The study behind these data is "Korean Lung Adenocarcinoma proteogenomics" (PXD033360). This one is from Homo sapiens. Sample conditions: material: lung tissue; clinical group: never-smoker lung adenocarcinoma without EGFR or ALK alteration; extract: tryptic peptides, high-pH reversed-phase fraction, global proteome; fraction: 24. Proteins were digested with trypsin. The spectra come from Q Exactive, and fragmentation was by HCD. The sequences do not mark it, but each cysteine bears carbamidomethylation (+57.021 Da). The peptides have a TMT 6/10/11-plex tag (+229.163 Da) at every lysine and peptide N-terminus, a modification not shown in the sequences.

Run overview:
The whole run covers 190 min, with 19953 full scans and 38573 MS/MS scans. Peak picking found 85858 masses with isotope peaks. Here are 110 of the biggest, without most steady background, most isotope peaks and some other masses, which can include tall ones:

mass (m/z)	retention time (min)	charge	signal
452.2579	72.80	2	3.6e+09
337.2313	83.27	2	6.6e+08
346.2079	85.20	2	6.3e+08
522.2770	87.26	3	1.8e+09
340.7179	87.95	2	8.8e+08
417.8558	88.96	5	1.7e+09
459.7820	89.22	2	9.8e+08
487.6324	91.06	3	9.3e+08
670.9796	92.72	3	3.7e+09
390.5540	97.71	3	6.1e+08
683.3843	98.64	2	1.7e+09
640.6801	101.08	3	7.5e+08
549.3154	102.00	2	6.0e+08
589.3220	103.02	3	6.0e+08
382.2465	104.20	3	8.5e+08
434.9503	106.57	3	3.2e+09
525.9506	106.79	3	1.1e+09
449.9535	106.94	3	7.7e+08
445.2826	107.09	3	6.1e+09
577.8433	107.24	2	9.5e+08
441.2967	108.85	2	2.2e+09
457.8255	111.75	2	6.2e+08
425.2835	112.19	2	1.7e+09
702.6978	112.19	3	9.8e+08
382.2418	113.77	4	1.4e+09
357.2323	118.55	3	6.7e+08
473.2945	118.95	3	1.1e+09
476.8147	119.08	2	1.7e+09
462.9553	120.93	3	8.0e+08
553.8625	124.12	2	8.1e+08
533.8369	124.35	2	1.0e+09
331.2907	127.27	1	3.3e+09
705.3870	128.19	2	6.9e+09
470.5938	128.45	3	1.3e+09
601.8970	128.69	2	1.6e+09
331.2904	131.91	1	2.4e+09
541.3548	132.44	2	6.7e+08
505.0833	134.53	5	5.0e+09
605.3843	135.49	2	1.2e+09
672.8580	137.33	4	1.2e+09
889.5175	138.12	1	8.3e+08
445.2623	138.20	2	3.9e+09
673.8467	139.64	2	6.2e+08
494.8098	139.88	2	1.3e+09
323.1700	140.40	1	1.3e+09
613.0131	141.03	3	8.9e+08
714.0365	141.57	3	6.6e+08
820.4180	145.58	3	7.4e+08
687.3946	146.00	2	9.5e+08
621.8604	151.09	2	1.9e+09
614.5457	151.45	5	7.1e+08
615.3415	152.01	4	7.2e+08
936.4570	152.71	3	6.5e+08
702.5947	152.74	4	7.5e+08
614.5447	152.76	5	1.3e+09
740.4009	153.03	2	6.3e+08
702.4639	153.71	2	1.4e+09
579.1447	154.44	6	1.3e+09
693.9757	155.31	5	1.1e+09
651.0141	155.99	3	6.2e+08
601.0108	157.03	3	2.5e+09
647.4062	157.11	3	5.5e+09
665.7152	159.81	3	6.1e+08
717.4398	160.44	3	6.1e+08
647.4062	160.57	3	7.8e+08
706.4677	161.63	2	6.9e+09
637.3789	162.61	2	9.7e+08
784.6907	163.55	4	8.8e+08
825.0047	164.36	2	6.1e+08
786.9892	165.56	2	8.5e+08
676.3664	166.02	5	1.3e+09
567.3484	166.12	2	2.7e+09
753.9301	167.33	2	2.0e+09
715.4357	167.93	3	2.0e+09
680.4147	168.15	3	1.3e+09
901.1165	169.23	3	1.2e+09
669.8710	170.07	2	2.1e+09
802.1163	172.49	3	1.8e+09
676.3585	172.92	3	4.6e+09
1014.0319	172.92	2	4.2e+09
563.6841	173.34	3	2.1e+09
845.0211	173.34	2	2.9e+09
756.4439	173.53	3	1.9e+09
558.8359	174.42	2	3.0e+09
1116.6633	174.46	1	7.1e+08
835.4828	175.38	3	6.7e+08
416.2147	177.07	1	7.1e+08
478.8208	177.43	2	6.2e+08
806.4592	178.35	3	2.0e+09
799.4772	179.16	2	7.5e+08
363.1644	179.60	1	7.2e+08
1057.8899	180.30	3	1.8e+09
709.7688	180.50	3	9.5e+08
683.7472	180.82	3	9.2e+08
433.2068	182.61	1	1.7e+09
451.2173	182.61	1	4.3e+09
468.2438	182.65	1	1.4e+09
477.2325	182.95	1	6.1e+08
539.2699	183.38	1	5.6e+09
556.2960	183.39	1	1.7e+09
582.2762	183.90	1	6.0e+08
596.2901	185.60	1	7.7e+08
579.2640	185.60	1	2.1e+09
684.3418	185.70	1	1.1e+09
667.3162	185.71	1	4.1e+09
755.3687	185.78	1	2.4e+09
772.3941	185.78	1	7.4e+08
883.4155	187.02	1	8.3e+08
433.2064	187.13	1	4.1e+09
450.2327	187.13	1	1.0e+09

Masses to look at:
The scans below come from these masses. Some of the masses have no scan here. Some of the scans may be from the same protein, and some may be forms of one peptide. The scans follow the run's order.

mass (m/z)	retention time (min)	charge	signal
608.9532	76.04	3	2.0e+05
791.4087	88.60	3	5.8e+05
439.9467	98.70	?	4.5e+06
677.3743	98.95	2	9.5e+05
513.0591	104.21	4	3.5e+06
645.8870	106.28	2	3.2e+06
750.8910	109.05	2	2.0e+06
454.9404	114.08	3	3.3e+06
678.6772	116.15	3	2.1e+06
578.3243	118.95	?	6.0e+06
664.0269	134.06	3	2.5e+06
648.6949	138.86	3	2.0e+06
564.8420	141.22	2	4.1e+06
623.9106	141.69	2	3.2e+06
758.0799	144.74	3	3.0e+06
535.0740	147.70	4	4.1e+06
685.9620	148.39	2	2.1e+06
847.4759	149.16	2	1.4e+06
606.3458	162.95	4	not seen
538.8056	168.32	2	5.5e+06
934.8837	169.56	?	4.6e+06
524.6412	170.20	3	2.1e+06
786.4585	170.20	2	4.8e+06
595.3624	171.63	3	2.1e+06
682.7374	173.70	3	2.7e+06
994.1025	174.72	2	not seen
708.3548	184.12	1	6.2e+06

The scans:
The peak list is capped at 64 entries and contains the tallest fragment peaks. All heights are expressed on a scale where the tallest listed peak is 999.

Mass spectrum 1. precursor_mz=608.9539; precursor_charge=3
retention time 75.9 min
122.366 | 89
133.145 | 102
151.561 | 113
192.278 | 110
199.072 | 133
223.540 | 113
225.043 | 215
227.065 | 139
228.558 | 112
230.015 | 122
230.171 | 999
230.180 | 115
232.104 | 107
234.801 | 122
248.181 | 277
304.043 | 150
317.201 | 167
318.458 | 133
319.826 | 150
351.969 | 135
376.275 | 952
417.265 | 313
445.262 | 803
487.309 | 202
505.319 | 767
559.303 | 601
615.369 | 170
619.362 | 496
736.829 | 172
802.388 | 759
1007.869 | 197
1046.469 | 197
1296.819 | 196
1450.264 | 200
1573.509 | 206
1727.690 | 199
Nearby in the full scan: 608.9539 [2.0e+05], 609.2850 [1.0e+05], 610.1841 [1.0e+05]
Candidate: SQNQDEDCNEK - 0.99
Fragment matches: intact tag at 230.171, b1 at 317.201, y1 at 376.275, a2 at 417.265, b2 at 445.262, y2-H2O at 487.309, y2 at 505.319, b3 at 559.303, y3 at 619.362, b5 at 802.388, b7 at 1046.469

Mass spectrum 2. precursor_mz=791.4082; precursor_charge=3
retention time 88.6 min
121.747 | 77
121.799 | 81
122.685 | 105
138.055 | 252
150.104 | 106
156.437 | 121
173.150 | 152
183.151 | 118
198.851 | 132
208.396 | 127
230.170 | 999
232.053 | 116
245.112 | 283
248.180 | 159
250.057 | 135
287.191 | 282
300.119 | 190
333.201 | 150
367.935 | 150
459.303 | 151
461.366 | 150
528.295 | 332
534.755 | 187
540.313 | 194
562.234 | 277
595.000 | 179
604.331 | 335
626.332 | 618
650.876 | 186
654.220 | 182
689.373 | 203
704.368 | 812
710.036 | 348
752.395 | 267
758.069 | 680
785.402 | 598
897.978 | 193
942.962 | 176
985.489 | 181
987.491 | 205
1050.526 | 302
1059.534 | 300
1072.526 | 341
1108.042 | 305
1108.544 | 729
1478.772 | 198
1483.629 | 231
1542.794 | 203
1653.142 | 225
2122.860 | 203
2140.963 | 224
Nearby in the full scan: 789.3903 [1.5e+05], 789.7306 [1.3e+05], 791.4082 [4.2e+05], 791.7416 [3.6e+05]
Candidate: none found

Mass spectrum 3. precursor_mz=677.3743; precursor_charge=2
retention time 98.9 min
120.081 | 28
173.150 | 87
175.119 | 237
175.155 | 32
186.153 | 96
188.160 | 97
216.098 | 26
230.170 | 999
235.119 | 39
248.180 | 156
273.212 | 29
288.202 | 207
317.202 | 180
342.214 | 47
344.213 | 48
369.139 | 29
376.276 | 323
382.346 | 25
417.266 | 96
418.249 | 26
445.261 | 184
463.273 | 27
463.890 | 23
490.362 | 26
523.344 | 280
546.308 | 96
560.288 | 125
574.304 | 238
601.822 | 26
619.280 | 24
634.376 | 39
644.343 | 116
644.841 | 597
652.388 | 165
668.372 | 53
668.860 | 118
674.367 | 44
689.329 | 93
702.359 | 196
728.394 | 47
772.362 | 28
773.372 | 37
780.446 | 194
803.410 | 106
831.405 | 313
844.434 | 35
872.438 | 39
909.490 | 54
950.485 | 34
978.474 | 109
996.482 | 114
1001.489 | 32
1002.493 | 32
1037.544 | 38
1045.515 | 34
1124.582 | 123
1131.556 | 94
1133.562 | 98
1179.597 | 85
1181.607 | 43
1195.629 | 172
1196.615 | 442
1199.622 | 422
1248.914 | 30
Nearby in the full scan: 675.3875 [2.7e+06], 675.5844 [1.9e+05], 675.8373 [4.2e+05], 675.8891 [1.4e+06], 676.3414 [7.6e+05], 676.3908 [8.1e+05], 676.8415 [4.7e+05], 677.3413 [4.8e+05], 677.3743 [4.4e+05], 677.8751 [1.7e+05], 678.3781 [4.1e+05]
Candidate: SQEQEFK - 0.99
Fragment matches: F immonium at 120.081, intact tag at 230.170, b1 at 317.202, y1 at 376.276, a2 at 417.266, b2 at 445.261, y2 at 523.344, a3 at 546.308, b3 at 574.304, y3-H2O at 634.376, y3 at 652.388, precursor-H2O++ at 668.372, precursor-NH3++ at 668.860, a4 at 674.367, b4 at 702.359, y4 at 780.446, a5 at 803.410, b5 at 831.405, y5 at 909.490, a6 at 950.485, b6 at 978.474, y6 at 1037.544

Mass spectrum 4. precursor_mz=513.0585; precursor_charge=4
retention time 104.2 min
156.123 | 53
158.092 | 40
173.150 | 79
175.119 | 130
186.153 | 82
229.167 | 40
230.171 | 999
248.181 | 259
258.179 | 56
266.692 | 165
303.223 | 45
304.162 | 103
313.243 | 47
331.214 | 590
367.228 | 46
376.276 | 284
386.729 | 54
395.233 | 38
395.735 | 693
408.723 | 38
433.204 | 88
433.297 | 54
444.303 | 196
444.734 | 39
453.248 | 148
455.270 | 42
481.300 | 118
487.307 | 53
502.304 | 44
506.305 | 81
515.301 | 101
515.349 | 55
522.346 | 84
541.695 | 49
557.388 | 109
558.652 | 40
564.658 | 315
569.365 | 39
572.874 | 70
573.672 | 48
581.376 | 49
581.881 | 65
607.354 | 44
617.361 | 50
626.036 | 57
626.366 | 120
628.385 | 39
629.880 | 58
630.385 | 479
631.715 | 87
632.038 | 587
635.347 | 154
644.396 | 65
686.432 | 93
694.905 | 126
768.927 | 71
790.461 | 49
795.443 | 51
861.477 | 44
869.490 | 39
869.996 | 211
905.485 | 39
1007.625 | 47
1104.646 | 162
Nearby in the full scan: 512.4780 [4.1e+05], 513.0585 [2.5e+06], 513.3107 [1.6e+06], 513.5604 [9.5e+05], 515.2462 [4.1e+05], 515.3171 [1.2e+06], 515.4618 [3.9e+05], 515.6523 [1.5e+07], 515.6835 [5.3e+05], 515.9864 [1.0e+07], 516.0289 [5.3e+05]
Candidate: TLIEKTN(+0.98)EERK - 0.99
Fragment matches: intact tag at 230.171, y2-NH3++ at 258.179, y2++ at 266.692, a1 at 303.223, b1 at 331.214, y1 at 376.276, y4-H2O++ at 386.729, y4++ at 395.735, b2 at 444.303, y5-NH3++ at 444.734, y5++ at 453.248, y7+++ at 455.270, EK internal at 487.307, y2-NH3 at 515.349, b5++ at 522.346, b3 at 557.388, b10+++ at 558.652, b6++ at 572.874, y10+++ at 573.672, b7++ at 630.385, y3-NH3 at 644.396, b4 at 686.432, b8++ at 694.905, y4 at 790.461, y5 at 905.485

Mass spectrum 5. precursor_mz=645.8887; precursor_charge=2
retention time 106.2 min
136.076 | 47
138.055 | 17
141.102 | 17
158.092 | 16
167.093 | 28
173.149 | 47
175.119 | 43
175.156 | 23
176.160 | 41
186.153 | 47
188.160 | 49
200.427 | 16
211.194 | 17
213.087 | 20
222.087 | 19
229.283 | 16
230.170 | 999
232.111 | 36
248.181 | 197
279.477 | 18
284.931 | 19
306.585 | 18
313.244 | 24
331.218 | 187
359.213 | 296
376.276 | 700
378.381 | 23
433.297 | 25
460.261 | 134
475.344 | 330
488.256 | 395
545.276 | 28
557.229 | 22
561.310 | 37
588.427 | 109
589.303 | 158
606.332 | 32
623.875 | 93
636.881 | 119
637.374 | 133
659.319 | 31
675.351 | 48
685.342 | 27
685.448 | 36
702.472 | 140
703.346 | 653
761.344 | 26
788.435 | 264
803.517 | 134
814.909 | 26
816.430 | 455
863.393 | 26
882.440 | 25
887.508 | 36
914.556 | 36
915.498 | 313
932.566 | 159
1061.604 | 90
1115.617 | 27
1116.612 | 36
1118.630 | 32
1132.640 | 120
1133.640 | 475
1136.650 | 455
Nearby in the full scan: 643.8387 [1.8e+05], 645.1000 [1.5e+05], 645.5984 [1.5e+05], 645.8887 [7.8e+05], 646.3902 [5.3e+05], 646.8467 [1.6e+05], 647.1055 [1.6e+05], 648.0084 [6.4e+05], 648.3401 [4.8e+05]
Candidate: EETNIVK - 0.99
Fragment matches: intact tag at 230.170, a1 at 331.218, b1 at 359.213, y1 at 376.276, a2 at 460.261, y2 at 475.344, b2 at 488.256, a3 at 561.310, y3 at 588.427, b3 at 589.303, precursor-H2O++ at 636.881, precursor-NH3++ at 637.374, a4 at 675.351, b4-H2O at 685.342, y4-NH3 at 685.448, y4 at 702.472, b4 at 703.346, a5 at 788.435, y5 at 803.517, b5 at 816.430, a6 at 887.508, y6-H2O at 914.556, b6 at 915.498, y6 at 932.566

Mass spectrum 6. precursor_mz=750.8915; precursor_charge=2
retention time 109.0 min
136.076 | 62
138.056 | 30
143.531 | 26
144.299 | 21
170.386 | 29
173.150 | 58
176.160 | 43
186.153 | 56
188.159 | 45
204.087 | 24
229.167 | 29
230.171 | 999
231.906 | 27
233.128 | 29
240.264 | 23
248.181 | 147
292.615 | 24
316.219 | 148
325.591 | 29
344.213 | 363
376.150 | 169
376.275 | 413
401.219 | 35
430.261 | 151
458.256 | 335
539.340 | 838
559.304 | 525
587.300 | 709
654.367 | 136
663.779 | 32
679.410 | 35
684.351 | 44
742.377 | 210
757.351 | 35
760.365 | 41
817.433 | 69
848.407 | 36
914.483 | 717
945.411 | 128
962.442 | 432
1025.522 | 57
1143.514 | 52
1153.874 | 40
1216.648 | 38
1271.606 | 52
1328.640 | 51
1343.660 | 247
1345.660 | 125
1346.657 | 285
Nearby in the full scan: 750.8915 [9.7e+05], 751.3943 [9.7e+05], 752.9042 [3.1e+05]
Candidate: NNEPYDYK - 0.99
Fragment matches: Y immonium at 136.076, intact tag at 230.171, a1 at 316.219, b1 at 344.213, PYD internal at 376.150, y1 at 376.275, a2 at 430.261, b2 at 458.256, y2 at 539.340, a3 at 559.304, b3 at 587.300, y3 at 654.367, b4 at 684.351, precursor-NH3++ at 742.377, y4 at 817.433, y5 at 914.483, b6-NH3 at 945.411, b6 at 962.442, y6-H2O at 1025.522

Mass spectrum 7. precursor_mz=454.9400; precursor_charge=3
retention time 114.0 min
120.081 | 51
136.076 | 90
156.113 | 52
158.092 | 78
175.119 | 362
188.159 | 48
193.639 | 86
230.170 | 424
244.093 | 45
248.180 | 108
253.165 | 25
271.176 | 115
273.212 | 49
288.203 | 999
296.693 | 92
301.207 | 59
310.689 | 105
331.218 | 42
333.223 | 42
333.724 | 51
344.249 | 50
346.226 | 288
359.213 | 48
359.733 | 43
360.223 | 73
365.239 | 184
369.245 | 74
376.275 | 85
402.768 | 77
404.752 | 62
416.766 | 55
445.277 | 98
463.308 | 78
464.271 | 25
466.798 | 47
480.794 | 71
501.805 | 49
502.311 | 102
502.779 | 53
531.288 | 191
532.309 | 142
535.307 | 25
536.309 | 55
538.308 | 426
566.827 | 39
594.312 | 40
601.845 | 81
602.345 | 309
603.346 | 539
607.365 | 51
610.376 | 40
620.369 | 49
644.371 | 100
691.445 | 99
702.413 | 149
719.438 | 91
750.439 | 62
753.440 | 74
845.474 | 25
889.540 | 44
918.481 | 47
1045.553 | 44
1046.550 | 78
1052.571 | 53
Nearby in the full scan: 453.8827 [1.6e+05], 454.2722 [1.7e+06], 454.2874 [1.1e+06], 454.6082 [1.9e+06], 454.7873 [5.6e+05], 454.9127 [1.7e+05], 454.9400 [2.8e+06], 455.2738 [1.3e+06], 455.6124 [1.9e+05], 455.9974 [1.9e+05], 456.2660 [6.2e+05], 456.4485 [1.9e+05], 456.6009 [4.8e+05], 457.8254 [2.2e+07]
Candidate: RYAVIGADLR - 0.99
Fragment matches: Y immonium at 136.076, y1-NH3 at 158.092, y1 at 175.119, b1++ at 193.639, intact tag at 230.170, GAD internal at 244.093, y2-NH3 at 271.176, y2 at 288.203, b3++ at 310.689, b4++ at 360.223, b5++ at 416.766, b6++ at 445.277, b7++ at 480.794, y5 at 531.288, b2-NH3 at 532.309, b8++ at 538.308, b3-NH3 at 603.346, b3 at 620.369, y6 at 644.371, a4 at 691.445, b4-NH3 at 702.413, b4 at 719.438, b6 at 889.540

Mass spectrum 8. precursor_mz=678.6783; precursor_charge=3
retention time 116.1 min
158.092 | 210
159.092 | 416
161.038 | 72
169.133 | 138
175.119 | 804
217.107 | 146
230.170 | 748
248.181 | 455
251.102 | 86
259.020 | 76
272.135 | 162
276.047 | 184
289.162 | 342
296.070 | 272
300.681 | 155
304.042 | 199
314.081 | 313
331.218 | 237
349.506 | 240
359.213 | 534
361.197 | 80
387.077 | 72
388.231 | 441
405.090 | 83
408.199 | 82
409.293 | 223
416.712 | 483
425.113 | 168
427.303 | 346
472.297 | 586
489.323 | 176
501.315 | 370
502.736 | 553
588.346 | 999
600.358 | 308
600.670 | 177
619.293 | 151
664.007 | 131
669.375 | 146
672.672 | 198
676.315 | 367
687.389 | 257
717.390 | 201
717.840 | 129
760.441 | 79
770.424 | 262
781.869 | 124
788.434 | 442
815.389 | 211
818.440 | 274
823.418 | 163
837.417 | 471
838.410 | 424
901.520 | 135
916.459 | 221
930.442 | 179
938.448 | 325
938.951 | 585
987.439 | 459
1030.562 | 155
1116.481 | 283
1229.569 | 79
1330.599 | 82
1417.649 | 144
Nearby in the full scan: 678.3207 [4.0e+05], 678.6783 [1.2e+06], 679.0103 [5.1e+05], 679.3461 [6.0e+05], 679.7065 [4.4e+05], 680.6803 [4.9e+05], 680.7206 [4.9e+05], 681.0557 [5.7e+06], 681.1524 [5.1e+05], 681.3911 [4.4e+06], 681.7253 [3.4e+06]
Candidate: EIQSTLEGDRGSGNWR - 0.99
Fragment matches: y1-NH3 at 158.092, W immonium at 159.092, y1 at 175.119, intact tag at 230.170, DR internal at 272.135, a1 at 331.218, b1 at 359.213, y2 at 361.197, y7-NH3++ at 408.199, y7++ at 416.712, b2 at 472.297, y9++ at 502.736, b3 at 600.358, y5 at 619.293, b4-H2O at 669.375, precursor-H2O+++ at 672.672, y6 at 676.315, b4 at 687.389, y13++ at 717.840, a5 at 760.441, b5-H2O at 770.424, y14++ at 781.869, b5 at 788.434, y7-NH3 at 815.389, b14++ at 837.417, y15++ at 838.410, b6 at 901.520, y9-NH3 at 987.439, b7 at 1030.562, y10-NH3 at 1116.481, y11-NH3 at 1229.569, y13-NH3 at 1417.649

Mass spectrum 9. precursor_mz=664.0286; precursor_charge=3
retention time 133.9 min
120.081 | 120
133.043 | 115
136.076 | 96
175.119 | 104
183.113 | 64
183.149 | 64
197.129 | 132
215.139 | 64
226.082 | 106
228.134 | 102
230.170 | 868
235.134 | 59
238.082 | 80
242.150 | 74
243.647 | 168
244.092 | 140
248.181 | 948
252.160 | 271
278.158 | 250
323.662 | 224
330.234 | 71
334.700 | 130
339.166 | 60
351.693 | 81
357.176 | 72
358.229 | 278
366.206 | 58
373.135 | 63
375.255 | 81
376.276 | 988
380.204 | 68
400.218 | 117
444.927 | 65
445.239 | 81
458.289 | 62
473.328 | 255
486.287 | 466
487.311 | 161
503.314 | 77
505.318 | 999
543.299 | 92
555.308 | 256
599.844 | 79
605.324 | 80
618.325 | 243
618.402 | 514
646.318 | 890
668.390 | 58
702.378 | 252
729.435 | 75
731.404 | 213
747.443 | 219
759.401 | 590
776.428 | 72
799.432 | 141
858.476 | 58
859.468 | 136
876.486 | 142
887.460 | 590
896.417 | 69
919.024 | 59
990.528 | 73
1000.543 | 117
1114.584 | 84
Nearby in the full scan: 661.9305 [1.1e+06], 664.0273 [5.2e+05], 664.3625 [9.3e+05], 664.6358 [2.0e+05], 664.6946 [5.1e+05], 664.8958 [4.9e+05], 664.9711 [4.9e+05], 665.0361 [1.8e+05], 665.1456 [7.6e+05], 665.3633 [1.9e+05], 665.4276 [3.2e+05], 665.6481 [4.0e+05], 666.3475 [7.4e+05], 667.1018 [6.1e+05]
Candidate: QQCIQLNEEIEK - 0.99
Fragment matches: C(cam) immonium at 133.043, NE-H2O internal at 226.082, LN internal at 228.134, intact tag at 230.170, IQ internal at 242.150, NE internal at 244.092, a1 at 330.234, LNE-H2O internal at 339.166, LNE internal at 357.176, b1 at 358.229, NEE internal at 373.135, y1 at 376.276, a2 at 458.289, b2 at 486.287, y2-H2O at 487.311, y2 at 505.318, a3 at 618.325, y3 at 618.402, b3 at 646.318, y4-H2O at 729.435, a4 at 731.404, y4 at 747.443, b4 at 759.401, y5-H2O at 858.476, y5-NH3 at 859.468, y5 at 876.486, b5 at 887.460, y6 at 990.528, b6 at 1000.543, b7 at 1114.584

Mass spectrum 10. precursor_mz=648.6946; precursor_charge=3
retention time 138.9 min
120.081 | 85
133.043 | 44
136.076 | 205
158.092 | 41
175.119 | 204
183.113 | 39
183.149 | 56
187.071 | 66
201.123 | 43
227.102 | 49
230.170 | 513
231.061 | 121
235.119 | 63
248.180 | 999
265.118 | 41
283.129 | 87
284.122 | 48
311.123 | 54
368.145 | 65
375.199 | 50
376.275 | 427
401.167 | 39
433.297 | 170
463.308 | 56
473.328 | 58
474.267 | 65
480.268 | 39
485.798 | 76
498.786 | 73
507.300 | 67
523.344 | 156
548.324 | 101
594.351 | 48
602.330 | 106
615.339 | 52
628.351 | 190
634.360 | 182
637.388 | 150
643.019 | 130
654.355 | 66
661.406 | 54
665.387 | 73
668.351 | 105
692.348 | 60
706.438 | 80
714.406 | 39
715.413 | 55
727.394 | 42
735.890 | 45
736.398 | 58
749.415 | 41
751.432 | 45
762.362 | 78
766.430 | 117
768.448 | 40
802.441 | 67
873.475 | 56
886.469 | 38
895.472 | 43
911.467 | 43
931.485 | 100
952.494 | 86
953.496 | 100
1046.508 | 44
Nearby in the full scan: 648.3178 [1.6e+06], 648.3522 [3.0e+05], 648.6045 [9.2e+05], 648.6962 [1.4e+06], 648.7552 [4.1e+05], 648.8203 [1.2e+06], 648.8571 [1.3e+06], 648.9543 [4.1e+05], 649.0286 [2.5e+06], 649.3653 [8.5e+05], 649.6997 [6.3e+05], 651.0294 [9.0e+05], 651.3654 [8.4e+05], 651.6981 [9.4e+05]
Candidate: LR(+0.98)RELDESLQVAER - 0.60; or LRR(+0.98)ELDESLQVAER - 0.15
The fragments leave the site open.
Fragment matches for the leading candidate: y1-NH3 at 158.092, y1 at 175.119, intact tag at 230.170, y3 at 375.199, y4 at 474.267, b6-NH3++ at 498.786, b6++ at 507.300, y5 at 602.330, b8++ at 615.339, precursor-NH3+++ at 643.019, y6 at 715.413, b10-NH3++ at 727.394, y7 at 802.441, y8 at 931.485, y9 at 1046.508

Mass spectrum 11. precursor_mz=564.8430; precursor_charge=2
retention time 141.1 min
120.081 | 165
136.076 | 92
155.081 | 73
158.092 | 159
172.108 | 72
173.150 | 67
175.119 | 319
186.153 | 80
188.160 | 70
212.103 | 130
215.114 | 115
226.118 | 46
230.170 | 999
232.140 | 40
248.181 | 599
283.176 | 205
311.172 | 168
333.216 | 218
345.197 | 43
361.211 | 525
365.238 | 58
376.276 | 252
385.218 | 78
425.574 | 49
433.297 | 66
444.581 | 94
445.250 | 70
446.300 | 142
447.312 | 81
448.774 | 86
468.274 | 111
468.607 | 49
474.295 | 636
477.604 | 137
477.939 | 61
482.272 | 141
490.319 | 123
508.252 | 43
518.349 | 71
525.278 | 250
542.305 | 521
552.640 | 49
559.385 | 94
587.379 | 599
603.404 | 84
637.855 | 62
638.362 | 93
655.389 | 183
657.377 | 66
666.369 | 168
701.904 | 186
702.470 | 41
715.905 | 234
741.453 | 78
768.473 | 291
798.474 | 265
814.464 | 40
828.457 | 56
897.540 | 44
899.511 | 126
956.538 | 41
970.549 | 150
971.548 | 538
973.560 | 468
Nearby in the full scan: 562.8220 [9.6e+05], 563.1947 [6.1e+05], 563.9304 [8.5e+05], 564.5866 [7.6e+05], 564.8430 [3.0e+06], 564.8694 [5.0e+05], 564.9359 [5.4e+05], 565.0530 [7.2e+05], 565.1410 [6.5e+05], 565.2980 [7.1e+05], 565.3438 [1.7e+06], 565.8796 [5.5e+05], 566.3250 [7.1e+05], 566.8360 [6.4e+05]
Candidate: MLLPGGVGR - 0.99
Fragment matches: PG internal at 155.081, y1-NH3 at 158.092, y1 at 175.119, PGG internal at 212.103, y2-NH3 at 215.114, intact tag at 230.170, y2 at 232.140, PGGV internal at 311.172, a1 at 333.216, b1 at 361.211, y5 at 445.250, a2 at 446.300, b2 at 474.295, y6-NH3 at 525.278, y6 at 542.305, a3 at 559.385, b3 at 587.379, y7-NH3 at 638.362, y7 at 655.389, b5 at 741.453, y8 at 768.473, b6 at 798.474, b7 at 897.540

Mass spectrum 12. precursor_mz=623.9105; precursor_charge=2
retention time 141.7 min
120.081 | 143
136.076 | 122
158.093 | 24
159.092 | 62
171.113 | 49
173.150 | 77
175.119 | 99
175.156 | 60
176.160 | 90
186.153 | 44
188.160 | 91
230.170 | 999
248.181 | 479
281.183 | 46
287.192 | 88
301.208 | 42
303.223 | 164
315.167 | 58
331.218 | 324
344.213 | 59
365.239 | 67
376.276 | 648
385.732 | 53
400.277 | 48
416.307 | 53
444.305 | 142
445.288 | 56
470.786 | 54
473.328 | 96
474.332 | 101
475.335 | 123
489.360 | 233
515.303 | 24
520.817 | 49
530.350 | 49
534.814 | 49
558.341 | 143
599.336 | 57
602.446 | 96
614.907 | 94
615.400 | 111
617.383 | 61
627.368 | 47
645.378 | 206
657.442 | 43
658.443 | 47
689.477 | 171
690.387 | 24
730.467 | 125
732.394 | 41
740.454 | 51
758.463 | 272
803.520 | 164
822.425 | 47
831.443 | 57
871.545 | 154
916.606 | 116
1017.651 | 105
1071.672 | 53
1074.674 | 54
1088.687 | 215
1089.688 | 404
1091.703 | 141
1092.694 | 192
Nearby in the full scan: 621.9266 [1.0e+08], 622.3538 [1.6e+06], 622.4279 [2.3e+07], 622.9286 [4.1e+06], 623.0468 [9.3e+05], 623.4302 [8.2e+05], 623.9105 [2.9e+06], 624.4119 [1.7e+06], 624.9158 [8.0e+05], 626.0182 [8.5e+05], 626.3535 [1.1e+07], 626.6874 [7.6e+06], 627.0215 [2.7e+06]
Candidate: TINSLIK - 0.85; or TLNSLIK - 0.15
Leucine and isoleucine cannot be told apart here.
Fragment matches for the leading candidate: intact tag at 230.170, a1 at 303.223, INS internal at 315.167, b1 at 331.218, y1 at 376.276, a2 at 416.307, b2 at 444.305, y2 at 489.360, a3 at 530.350, b3 at 558.341, y3 at 602.446, precursor-H2O++ at 614.907, precursor-NH3++ at 615.400, a4 at 617.383, b4-H2O at 627.368, b4 at 645.378, y4 at 689.477, a5 at 730.467, b5-H2O at 740.454, b5 at 758.463, y5 at 803.520, b6 at 871.545, y6 at 916.606

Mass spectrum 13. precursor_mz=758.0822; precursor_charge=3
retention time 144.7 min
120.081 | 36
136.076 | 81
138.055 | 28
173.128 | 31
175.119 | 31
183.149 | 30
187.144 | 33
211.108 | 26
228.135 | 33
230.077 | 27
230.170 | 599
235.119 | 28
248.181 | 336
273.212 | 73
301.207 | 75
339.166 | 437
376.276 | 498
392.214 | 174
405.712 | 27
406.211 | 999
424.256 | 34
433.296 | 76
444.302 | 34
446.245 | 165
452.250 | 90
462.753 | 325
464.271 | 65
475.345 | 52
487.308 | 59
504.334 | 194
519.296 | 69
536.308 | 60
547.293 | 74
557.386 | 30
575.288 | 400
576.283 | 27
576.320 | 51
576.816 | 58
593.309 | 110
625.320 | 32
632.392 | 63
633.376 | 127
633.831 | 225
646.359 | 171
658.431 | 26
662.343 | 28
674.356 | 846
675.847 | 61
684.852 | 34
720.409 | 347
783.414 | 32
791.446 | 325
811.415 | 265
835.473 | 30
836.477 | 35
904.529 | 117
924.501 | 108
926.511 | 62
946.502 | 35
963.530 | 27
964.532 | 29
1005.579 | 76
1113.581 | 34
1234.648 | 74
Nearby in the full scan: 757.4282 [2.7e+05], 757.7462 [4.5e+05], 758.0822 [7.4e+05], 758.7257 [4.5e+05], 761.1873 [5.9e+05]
Candidate: TDEVHLLNDTLASEQK picked at isotope +1 - 0.99
Fragment matches: LN internal at 228.135, ND internal at 230.077, intact tag at 230.170, y1 at 376.276, b5++ at 406.211, b2 at 446.245, b6++ at 462.753, y2-NH3 at 487.308, y2 at 504.334, b7++ at 519.296, a3 at 547.293, b3 at 575.288, b8++ at 576.320, b9-NH3++ at 625.320, y3 at 633.376, b9++ at 633.831, a4 at 646.359, b4 at 674.356, b10-NH3++ at 675.847, y4 at 720.409, y5 at 791.446, b5 at 811.415, y6 at 904.529, b6 at 924.501, y7 at 1005.579, y9 at 1234.648

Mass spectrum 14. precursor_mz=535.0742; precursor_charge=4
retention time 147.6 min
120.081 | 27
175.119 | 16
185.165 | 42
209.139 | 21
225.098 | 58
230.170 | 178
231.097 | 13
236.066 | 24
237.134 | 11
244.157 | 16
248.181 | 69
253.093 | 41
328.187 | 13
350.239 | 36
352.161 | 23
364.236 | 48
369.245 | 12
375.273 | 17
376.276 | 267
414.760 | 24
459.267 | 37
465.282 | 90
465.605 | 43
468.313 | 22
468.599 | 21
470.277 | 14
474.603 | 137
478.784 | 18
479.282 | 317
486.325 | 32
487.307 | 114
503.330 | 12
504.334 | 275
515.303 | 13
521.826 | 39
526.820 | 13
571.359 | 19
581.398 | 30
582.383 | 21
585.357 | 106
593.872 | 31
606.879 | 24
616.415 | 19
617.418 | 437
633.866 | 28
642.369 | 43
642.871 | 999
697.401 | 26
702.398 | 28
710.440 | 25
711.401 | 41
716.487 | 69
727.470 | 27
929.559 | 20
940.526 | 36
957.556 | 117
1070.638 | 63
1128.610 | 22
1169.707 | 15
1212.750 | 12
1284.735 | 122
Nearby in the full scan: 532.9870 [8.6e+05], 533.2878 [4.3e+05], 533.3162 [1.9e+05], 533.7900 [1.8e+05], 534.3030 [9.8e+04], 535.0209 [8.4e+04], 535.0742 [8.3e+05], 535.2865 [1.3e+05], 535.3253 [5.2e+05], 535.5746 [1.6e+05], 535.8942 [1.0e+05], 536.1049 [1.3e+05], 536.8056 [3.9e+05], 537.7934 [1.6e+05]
Candidate: RVLETELVDHVLQK - 0.99
Fragment matches: HV-CO internal at 209.139, DH-CO internal at 225.098, intact tag at 230.170, ET internal at 231.097, HV internal at 237.134, y2-NH3++ at 244.157, DH internal at 253.093, LVD internal at 328.187, VDH internal at 352.161, b4++ at 364.236, y1 at 376.276, b5++ at 414.760, b2-NH3 at 468.313, b6-H2O++ at 470.277, b10+++ at 474.603, b6++ at 479.282, y2-H2O at 486.325, y2-NH3 at 487.307, y2 at 504.334, b7-H2O++ at 526.820, b3-NH3 at 581.398, b8++ at 585.357, y3 at 617.418, b9-H2O++ at 633.866, b9++ at 642.871, y10-NH3++ at 697.401, b10-H2O++ at 702.398, b4-NH3 at 710.440, b10++ at 711.401, y4 at 716.487, b4 at 727.470, a6 at 929.559, b6-NH3 at 940.526, b6 at 957.556, b7 at 1070.638, b8 at 1169.707, b9 at 1284.735

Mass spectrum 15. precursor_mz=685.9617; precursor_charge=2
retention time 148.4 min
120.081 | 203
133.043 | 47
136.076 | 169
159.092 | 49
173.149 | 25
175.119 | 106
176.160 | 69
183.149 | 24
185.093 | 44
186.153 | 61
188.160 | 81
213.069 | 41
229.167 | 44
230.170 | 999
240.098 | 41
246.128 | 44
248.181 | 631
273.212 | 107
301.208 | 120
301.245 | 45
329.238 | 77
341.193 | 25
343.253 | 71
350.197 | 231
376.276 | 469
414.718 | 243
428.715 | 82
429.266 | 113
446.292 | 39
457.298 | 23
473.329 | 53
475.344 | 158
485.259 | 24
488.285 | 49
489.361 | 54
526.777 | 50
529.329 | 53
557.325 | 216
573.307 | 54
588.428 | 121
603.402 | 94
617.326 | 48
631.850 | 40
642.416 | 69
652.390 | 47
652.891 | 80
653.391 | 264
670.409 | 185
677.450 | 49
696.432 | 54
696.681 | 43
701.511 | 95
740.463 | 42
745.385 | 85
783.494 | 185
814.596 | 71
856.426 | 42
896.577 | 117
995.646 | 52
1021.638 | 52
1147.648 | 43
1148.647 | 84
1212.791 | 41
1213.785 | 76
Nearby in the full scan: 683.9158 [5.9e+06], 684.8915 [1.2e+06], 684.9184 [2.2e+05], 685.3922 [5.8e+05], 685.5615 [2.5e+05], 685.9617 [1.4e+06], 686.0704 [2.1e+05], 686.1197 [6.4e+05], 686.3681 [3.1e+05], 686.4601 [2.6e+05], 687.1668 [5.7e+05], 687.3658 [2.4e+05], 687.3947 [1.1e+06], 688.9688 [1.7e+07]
Candidate: AQQLLLVK - 0.99
Fragment matches: intact tag at 230.170, a1 at 273.212, b1 at 301.208, y1 at 376.276, b2 at 429.266, y2 at 475.344, a3 at 529.329, b3 at 557.325, y3 at 588.428, a4 at 642.416, b4 at 670.409, precursor-NH3++ at 677.450, y4 at 701.511, b5 at 783.494, y5 at 814.596, b6 at 896.577, b7 at 995.646

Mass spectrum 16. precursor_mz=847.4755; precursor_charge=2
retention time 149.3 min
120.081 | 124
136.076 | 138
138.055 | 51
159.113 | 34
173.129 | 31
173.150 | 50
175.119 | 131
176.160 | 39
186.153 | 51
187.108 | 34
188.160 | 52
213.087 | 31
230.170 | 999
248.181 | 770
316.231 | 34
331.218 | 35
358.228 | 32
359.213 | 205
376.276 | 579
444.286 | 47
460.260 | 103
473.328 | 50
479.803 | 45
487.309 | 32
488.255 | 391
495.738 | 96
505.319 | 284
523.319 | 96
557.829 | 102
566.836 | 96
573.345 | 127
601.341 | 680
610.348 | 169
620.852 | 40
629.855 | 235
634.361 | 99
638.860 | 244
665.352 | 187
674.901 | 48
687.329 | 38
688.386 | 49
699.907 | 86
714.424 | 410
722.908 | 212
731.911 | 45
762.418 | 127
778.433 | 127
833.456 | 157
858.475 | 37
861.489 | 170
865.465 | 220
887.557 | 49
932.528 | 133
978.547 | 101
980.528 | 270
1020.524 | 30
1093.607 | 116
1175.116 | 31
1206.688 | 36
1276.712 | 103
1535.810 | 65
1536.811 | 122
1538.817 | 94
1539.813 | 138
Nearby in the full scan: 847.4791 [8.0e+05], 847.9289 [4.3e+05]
Candidate: EELIFAQEEK - 0.99
Fragment matches: F immonium at 120.081, intact tag at 230.170, a1 at 331.218, b1 at 359.213, y1 at 376.276, a2 at 460.260, y2-H2O at 487.309, b2 at 488.255, y2 at 505.319, a3 at 573.345, b3 at 601.341, y3 at 634.361, b4 at 714.424, y4 at 762.418, y5 at 833.456, b5 at 861.489, b6 at 932.528, y6 at 980.528, y7 at 1093.607, y8 at 1206.688

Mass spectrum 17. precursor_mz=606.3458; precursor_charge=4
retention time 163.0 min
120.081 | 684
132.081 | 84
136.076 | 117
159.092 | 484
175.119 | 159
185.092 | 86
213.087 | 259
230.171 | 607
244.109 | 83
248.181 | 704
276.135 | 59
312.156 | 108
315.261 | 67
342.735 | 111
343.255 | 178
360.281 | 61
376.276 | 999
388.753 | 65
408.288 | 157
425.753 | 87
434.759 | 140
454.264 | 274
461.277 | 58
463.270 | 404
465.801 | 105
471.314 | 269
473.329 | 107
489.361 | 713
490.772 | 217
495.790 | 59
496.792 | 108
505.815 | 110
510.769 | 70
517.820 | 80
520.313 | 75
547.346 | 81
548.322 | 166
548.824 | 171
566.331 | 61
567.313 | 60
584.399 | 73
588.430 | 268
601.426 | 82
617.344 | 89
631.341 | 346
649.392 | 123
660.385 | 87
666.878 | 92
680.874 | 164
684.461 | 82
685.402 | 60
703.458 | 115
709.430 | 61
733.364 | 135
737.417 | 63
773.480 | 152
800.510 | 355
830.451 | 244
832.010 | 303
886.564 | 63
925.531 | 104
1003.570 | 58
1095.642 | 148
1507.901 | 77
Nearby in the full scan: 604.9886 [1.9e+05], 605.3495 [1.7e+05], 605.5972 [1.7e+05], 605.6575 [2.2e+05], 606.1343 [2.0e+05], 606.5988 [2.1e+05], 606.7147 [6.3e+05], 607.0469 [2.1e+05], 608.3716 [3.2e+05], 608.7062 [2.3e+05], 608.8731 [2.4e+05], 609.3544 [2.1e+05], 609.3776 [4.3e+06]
Candidate: VYNREELQVIADLCIK picked at isotope +1 - 0.99
Fragment matches: Y immonium at 136.076, intact tag at 230.171, y1 at 376.276, y2 at 489.361, b6++ at 510.769, b7++ at 567.313, b8++ at 631.341, y3 at 649.392, b9++ at 680.874, b10++ at 737.417, b12++ at 830.451

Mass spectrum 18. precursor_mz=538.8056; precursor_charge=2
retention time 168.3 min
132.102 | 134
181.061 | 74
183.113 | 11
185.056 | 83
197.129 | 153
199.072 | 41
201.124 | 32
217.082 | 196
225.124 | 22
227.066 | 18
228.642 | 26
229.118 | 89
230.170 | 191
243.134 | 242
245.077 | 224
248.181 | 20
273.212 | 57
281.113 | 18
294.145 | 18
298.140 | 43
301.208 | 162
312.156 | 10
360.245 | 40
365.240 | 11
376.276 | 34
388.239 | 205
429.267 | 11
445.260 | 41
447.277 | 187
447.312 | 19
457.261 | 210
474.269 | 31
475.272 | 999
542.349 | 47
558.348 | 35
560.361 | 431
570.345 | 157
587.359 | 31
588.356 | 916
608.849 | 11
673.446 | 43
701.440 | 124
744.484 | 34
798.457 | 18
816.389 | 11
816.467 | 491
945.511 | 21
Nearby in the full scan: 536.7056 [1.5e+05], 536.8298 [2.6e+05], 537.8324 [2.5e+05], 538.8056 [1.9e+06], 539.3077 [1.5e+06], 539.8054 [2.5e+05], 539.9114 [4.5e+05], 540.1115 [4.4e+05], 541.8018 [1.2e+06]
Candidate: ASSIIDEL - 0.99
Fragment matches: y1 at 132.102, SI-H2O internal at 183.113, SI internal at 201.124, DE-CO internal at 217.082, DE-H2O internal at 227.066, ID internal at 229.118, intact tag at 230.170, y2-H2O at 243.134, DE internal at 245.077, a1 at 273.212, b1 at 301.208, a2 at 360.245, b2 at 388.239, a3 at 447.277, b3-H2O at 457.261, b3 at 475.272, a4 at 560.361, b4-H2O at 570.345, b4 at 588.356, a5 at 673.446, b5 at 701.440, b6-H2O at 798.457, b6 at 816.467, b7 at 945.511

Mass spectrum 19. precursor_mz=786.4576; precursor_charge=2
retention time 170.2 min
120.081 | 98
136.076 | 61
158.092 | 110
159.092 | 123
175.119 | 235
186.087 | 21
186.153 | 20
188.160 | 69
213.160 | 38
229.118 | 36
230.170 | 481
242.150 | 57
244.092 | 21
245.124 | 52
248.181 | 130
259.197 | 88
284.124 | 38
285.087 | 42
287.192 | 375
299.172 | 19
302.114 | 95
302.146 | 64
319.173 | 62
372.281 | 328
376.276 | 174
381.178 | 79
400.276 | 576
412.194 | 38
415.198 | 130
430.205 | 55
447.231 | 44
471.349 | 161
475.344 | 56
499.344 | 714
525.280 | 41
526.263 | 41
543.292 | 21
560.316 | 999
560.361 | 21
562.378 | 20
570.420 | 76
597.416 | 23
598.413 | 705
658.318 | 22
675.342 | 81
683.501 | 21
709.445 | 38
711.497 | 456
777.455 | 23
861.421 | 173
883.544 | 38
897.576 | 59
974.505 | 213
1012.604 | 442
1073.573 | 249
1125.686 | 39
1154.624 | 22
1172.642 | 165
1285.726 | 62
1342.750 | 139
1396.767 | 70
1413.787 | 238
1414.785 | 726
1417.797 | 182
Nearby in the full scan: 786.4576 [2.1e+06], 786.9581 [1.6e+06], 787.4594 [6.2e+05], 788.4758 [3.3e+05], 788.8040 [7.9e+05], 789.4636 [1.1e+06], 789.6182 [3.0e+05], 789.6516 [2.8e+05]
Candidate: GLVVIWDLQGSR - 0.99
Fragment matches: y1-NH3 at 158.092, W immonium at 159.092, y1 at 175.119, QG internal at 186.087, LV internal at 213.160, DL internal at 229.118, intact tag at 230.170, LQ internal at 242.150, y2-NH3 at 245.124, a1 at 259.197, b1 at 287.192, LQG internal at 299.172, WD internal at 302.114, y3-NH3 at 302.146, y3 at 319.173, a2 at 372.281, b2 at 400.276, IWD internal at 415.198, y4-NH3 at 430.205, y4 at 447.231, a3 at 471.349, b3 at 499.344, y5-NH3 at 543.292, y5 at 560.316, a4 at 570.420, b4 at 598.413, y6-NH3 at 658.318, y6 at 675.342, a5 at 683.501, b5 at 711.497, precursor-H2O++ at 777.455, y7 at 861.421, b6 at 897.576, y8 at 974.505, b7 at 1012.604, y9 at 1073.573, b8 at 1125.686, y10-H2O at 1154.624, y10 at 1172.642, y11 at 1285.726

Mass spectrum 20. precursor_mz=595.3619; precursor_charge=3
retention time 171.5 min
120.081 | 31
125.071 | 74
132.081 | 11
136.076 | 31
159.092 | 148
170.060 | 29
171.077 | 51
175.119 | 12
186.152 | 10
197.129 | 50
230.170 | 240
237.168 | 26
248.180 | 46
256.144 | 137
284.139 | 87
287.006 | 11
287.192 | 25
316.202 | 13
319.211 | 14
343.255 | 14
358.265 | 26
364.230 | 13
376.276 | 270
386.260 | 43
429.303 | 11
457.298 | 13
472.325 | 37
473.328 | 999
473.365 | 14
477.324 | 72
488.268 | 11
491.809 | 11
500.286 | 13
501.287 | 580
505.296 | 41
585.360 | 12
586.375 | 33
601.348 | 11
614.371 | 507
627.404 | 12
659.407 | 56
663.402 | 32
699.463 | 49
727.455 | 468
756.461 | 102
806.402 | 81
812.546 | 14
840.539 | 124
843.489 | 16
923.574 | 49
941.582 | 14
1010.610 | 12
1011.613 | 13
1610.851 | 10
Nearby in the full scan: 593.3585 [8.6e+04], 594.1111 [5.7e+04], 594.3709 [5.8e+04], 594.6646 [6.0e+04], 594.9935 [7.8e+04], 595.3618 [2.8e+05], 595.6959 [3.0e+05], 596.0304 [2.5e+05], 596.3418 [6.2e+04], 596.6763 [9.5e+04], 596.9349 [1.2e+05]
Candidate: GVDILLTSPWPK - 0.99
Fragment matches: W immonium at 159.092, intact tag at 230.170, y2++ at 237.168, PW-CO internal at 256.144, PW internal at 284.139, b1 at 287.192, a2 at 358.265, y1 at 376.276, b2 at 386.260, y2 at 473.328, b3 at 501.287, a4 at 586.375, b4 at 614.371, y3 at 659.407, a5 at 699.463, b5 at 727.455, y4 at 756.461, a6 at 812.546, b6 at 840.539, y5 at 843.489, b7-H2O at 923.574, b7 at 941.582, b8-H2O at 1010.610, b8-H2O iso1 at 1011.613

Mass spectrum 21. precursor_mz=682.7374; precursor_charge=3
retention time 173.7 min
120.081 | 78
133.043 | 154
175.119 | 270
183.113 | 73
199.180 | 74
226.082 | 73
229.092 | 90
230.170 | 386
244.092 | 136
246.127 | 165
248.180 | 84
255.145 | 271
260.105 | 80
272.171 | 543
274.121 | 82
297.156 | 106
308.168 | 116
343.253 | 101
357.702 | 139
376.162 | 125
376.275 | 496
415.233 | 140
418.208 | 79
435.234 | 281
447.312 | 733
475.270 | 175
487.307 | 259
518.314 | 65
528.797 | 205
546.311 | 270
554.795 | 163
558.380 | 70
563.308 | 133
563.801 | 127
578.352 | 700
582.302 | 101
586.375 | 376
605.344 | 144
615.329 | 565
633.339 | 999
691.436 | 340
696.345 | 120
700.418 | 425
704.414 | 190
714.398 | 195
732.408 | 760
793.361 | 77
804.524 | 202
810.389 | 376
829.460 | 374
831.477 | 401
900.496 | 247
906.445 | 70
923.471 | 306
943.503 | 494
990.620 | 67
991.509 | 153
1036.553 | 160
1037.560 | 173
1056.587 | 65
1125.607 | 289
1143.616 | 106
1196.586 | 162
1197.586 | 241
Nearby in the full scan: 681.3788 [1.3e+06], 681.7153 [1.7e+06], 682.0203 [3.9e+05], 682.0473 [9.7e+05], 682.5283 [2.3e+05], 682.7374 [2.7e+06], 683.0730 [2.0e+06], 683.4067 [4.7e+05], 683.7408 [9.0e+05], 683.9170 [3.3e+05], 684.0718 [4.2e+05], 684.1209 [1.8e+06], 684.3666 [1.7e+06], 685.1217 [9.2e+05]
Candidate: LGSVNENLSVLLMAK - 0.99
Fragment matches: intact tag at 230.170, b1 at 343.253, y1 at 376.275, y2 at 447.312, b3 at 487.307, a4 at 558.380, y3 at 578.352, b4 at 586.375, y4 at 691.436, b5 at 700.418, y5 at 804.524, b6 at 829.460, b7 at 943.503, y7 at 990.620, b8 at 1056.587, b9-H2O at 1125.607, b9 at 1143.616

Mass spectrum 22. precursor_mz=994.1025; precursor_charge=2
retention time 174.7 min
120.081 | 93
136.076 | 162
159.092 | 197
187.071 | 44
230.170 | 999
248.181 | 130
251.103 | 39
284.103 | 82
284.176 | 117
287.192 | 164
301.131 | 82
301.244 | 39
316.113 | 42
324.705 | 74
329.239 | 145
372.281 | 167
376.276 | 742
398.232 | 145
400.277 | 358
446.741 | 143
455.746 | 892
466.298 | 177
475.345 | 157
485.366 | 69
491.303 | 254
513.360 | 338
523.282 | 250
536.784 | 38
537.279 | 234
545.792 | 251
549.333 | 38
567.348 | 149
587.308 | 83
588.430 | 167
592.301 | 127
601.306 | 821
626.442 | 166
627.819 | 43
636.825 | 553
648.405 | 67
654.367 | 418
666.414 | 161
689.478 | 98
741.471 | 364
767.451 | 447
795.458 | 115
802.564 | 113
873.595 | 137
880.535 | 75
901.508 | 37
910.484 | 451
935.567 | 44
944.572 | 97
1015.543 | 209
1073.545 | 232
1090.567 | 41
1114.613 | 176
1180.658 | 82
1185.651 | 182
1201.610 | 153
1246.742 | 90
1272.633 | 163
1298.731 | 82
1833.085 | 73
Candidate: GLLLDCNVALTLKV - 0.99
Fragment matches: intact tag at 230.170, b1 at 287.192, a2 at 372.281, b2 at 400.277, y2 at 475.345, a3 at 485.366, b3 at 513.360, y3 at 588.430, b4 at 626.442, y4 at 689.478, b5 at 741.471, y5 at 802.564, y6 at 873.595, b6 at 901.508, b13++ at 935.567, b7 at 1015.543, b8 at 1114.613, b9 at 1185.651, y9 at 1246.742, b10 at 1298.731

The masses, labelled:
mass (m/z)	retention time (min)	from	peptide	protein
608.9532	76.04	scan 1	SQNQDEDCNEK	EIF2AK4
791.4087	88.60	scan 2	unlabelled	-
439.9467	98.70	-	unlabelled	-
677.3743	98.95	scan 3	SQEQEFK	CCDC93
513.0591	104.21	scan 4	TLIEKTN(+0.98)EERK	CLU
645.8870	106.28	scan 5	EETNIVK	AKAP9
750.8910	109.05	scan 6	NNEPYDYK	KYAT3
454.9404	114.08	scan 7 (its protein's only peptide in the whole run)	RYAVIGADLR	LCMT1 (rests on one peptide)
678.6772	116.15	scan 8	EIQSTLEGDRGSGNWR	LLGL2
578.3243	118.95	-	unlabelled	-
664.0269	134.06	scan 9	QQCIQLNEEIEK	AKAP9
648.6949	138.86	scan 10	LR(+0.98)RELDESLQVAER (uncertain)	CLU, if the peptide is right
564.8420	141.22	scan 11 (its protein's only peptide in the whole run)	MLLPGGVGR	OLFML1 (rests on one peptide)
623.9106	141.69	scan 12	TINSLIK	EIF2AK4 (or a close relative)
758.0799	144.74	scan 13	TDEVHLLNDTLASEQK picked at isotope +1	AKAP9
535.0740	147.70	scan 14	RVLETELVDHVLQK	EIF2AK4
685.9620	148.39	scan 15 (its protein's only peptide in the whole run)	AQQLLLVK	CARD11 (rests on one peptide)
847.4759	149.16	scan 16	EELIFAQEEK	AKAP9
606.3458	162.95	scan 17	VYNREELQVIADLCIK picked at isotope +1	KYAT3
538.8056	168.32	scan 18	ASSIIDEL	CLU
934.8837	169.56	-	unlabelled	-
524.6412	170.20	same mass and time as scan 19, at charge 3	GLVVIWDLQGSR	LLGL2
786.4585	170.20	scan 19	GLVVIWDLQGSR	LLGL2
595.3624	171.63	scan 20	GVDILLTSPWPK	CWF19L1
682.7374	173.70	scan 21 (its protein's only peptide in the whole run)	LGSVNENLSVLLMAK	ENOSF1 (rests on one peptide)
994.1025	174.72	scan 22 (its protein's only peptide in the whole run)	GLLLDCNVALTLKV	ELMOD2 (rests on one peptide)
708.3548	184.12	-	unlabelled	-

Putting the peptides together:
- Scans 1, 12 and 14: 3 peptides of eIF-2-alpha kinase GCN2 (EIF2AK4, Q9P2K8). These scans cover residues 770-780, 1273-1279 and 1476-1489 of its 1649 residues. 1 of the peptides could also come from a close relative.
- Scans 4 and 18: 2 peptides of Clusterin (CLU, P10909). These scans cover residues 58-68 and 183-190 of its 449 residues. Scan 10 may belong here too.
- Scans 5, 9, 13 and 16: 4 peptides of A-kinase anchor protein 9 (AKAP9, Q99996). These scans cover residues 834-845, 1148-1157, 1424-1430 and 3200-3215 of its 3907 residues.
- Scans 6 and 17: 2 peptides of Kynurenine--oxoglutarate transaminase 3 (KYAT3, Q6YP21). These scans cover residues 223-238 and 389-396 of its 454 residues.
- Scans 8 and 19: 2 peptides of LLGL scribble cell polarity complex component 2 (LLGL2, Q6P1M3). These scans cover residues 211-222 and 989-1004 of its 1020 residues.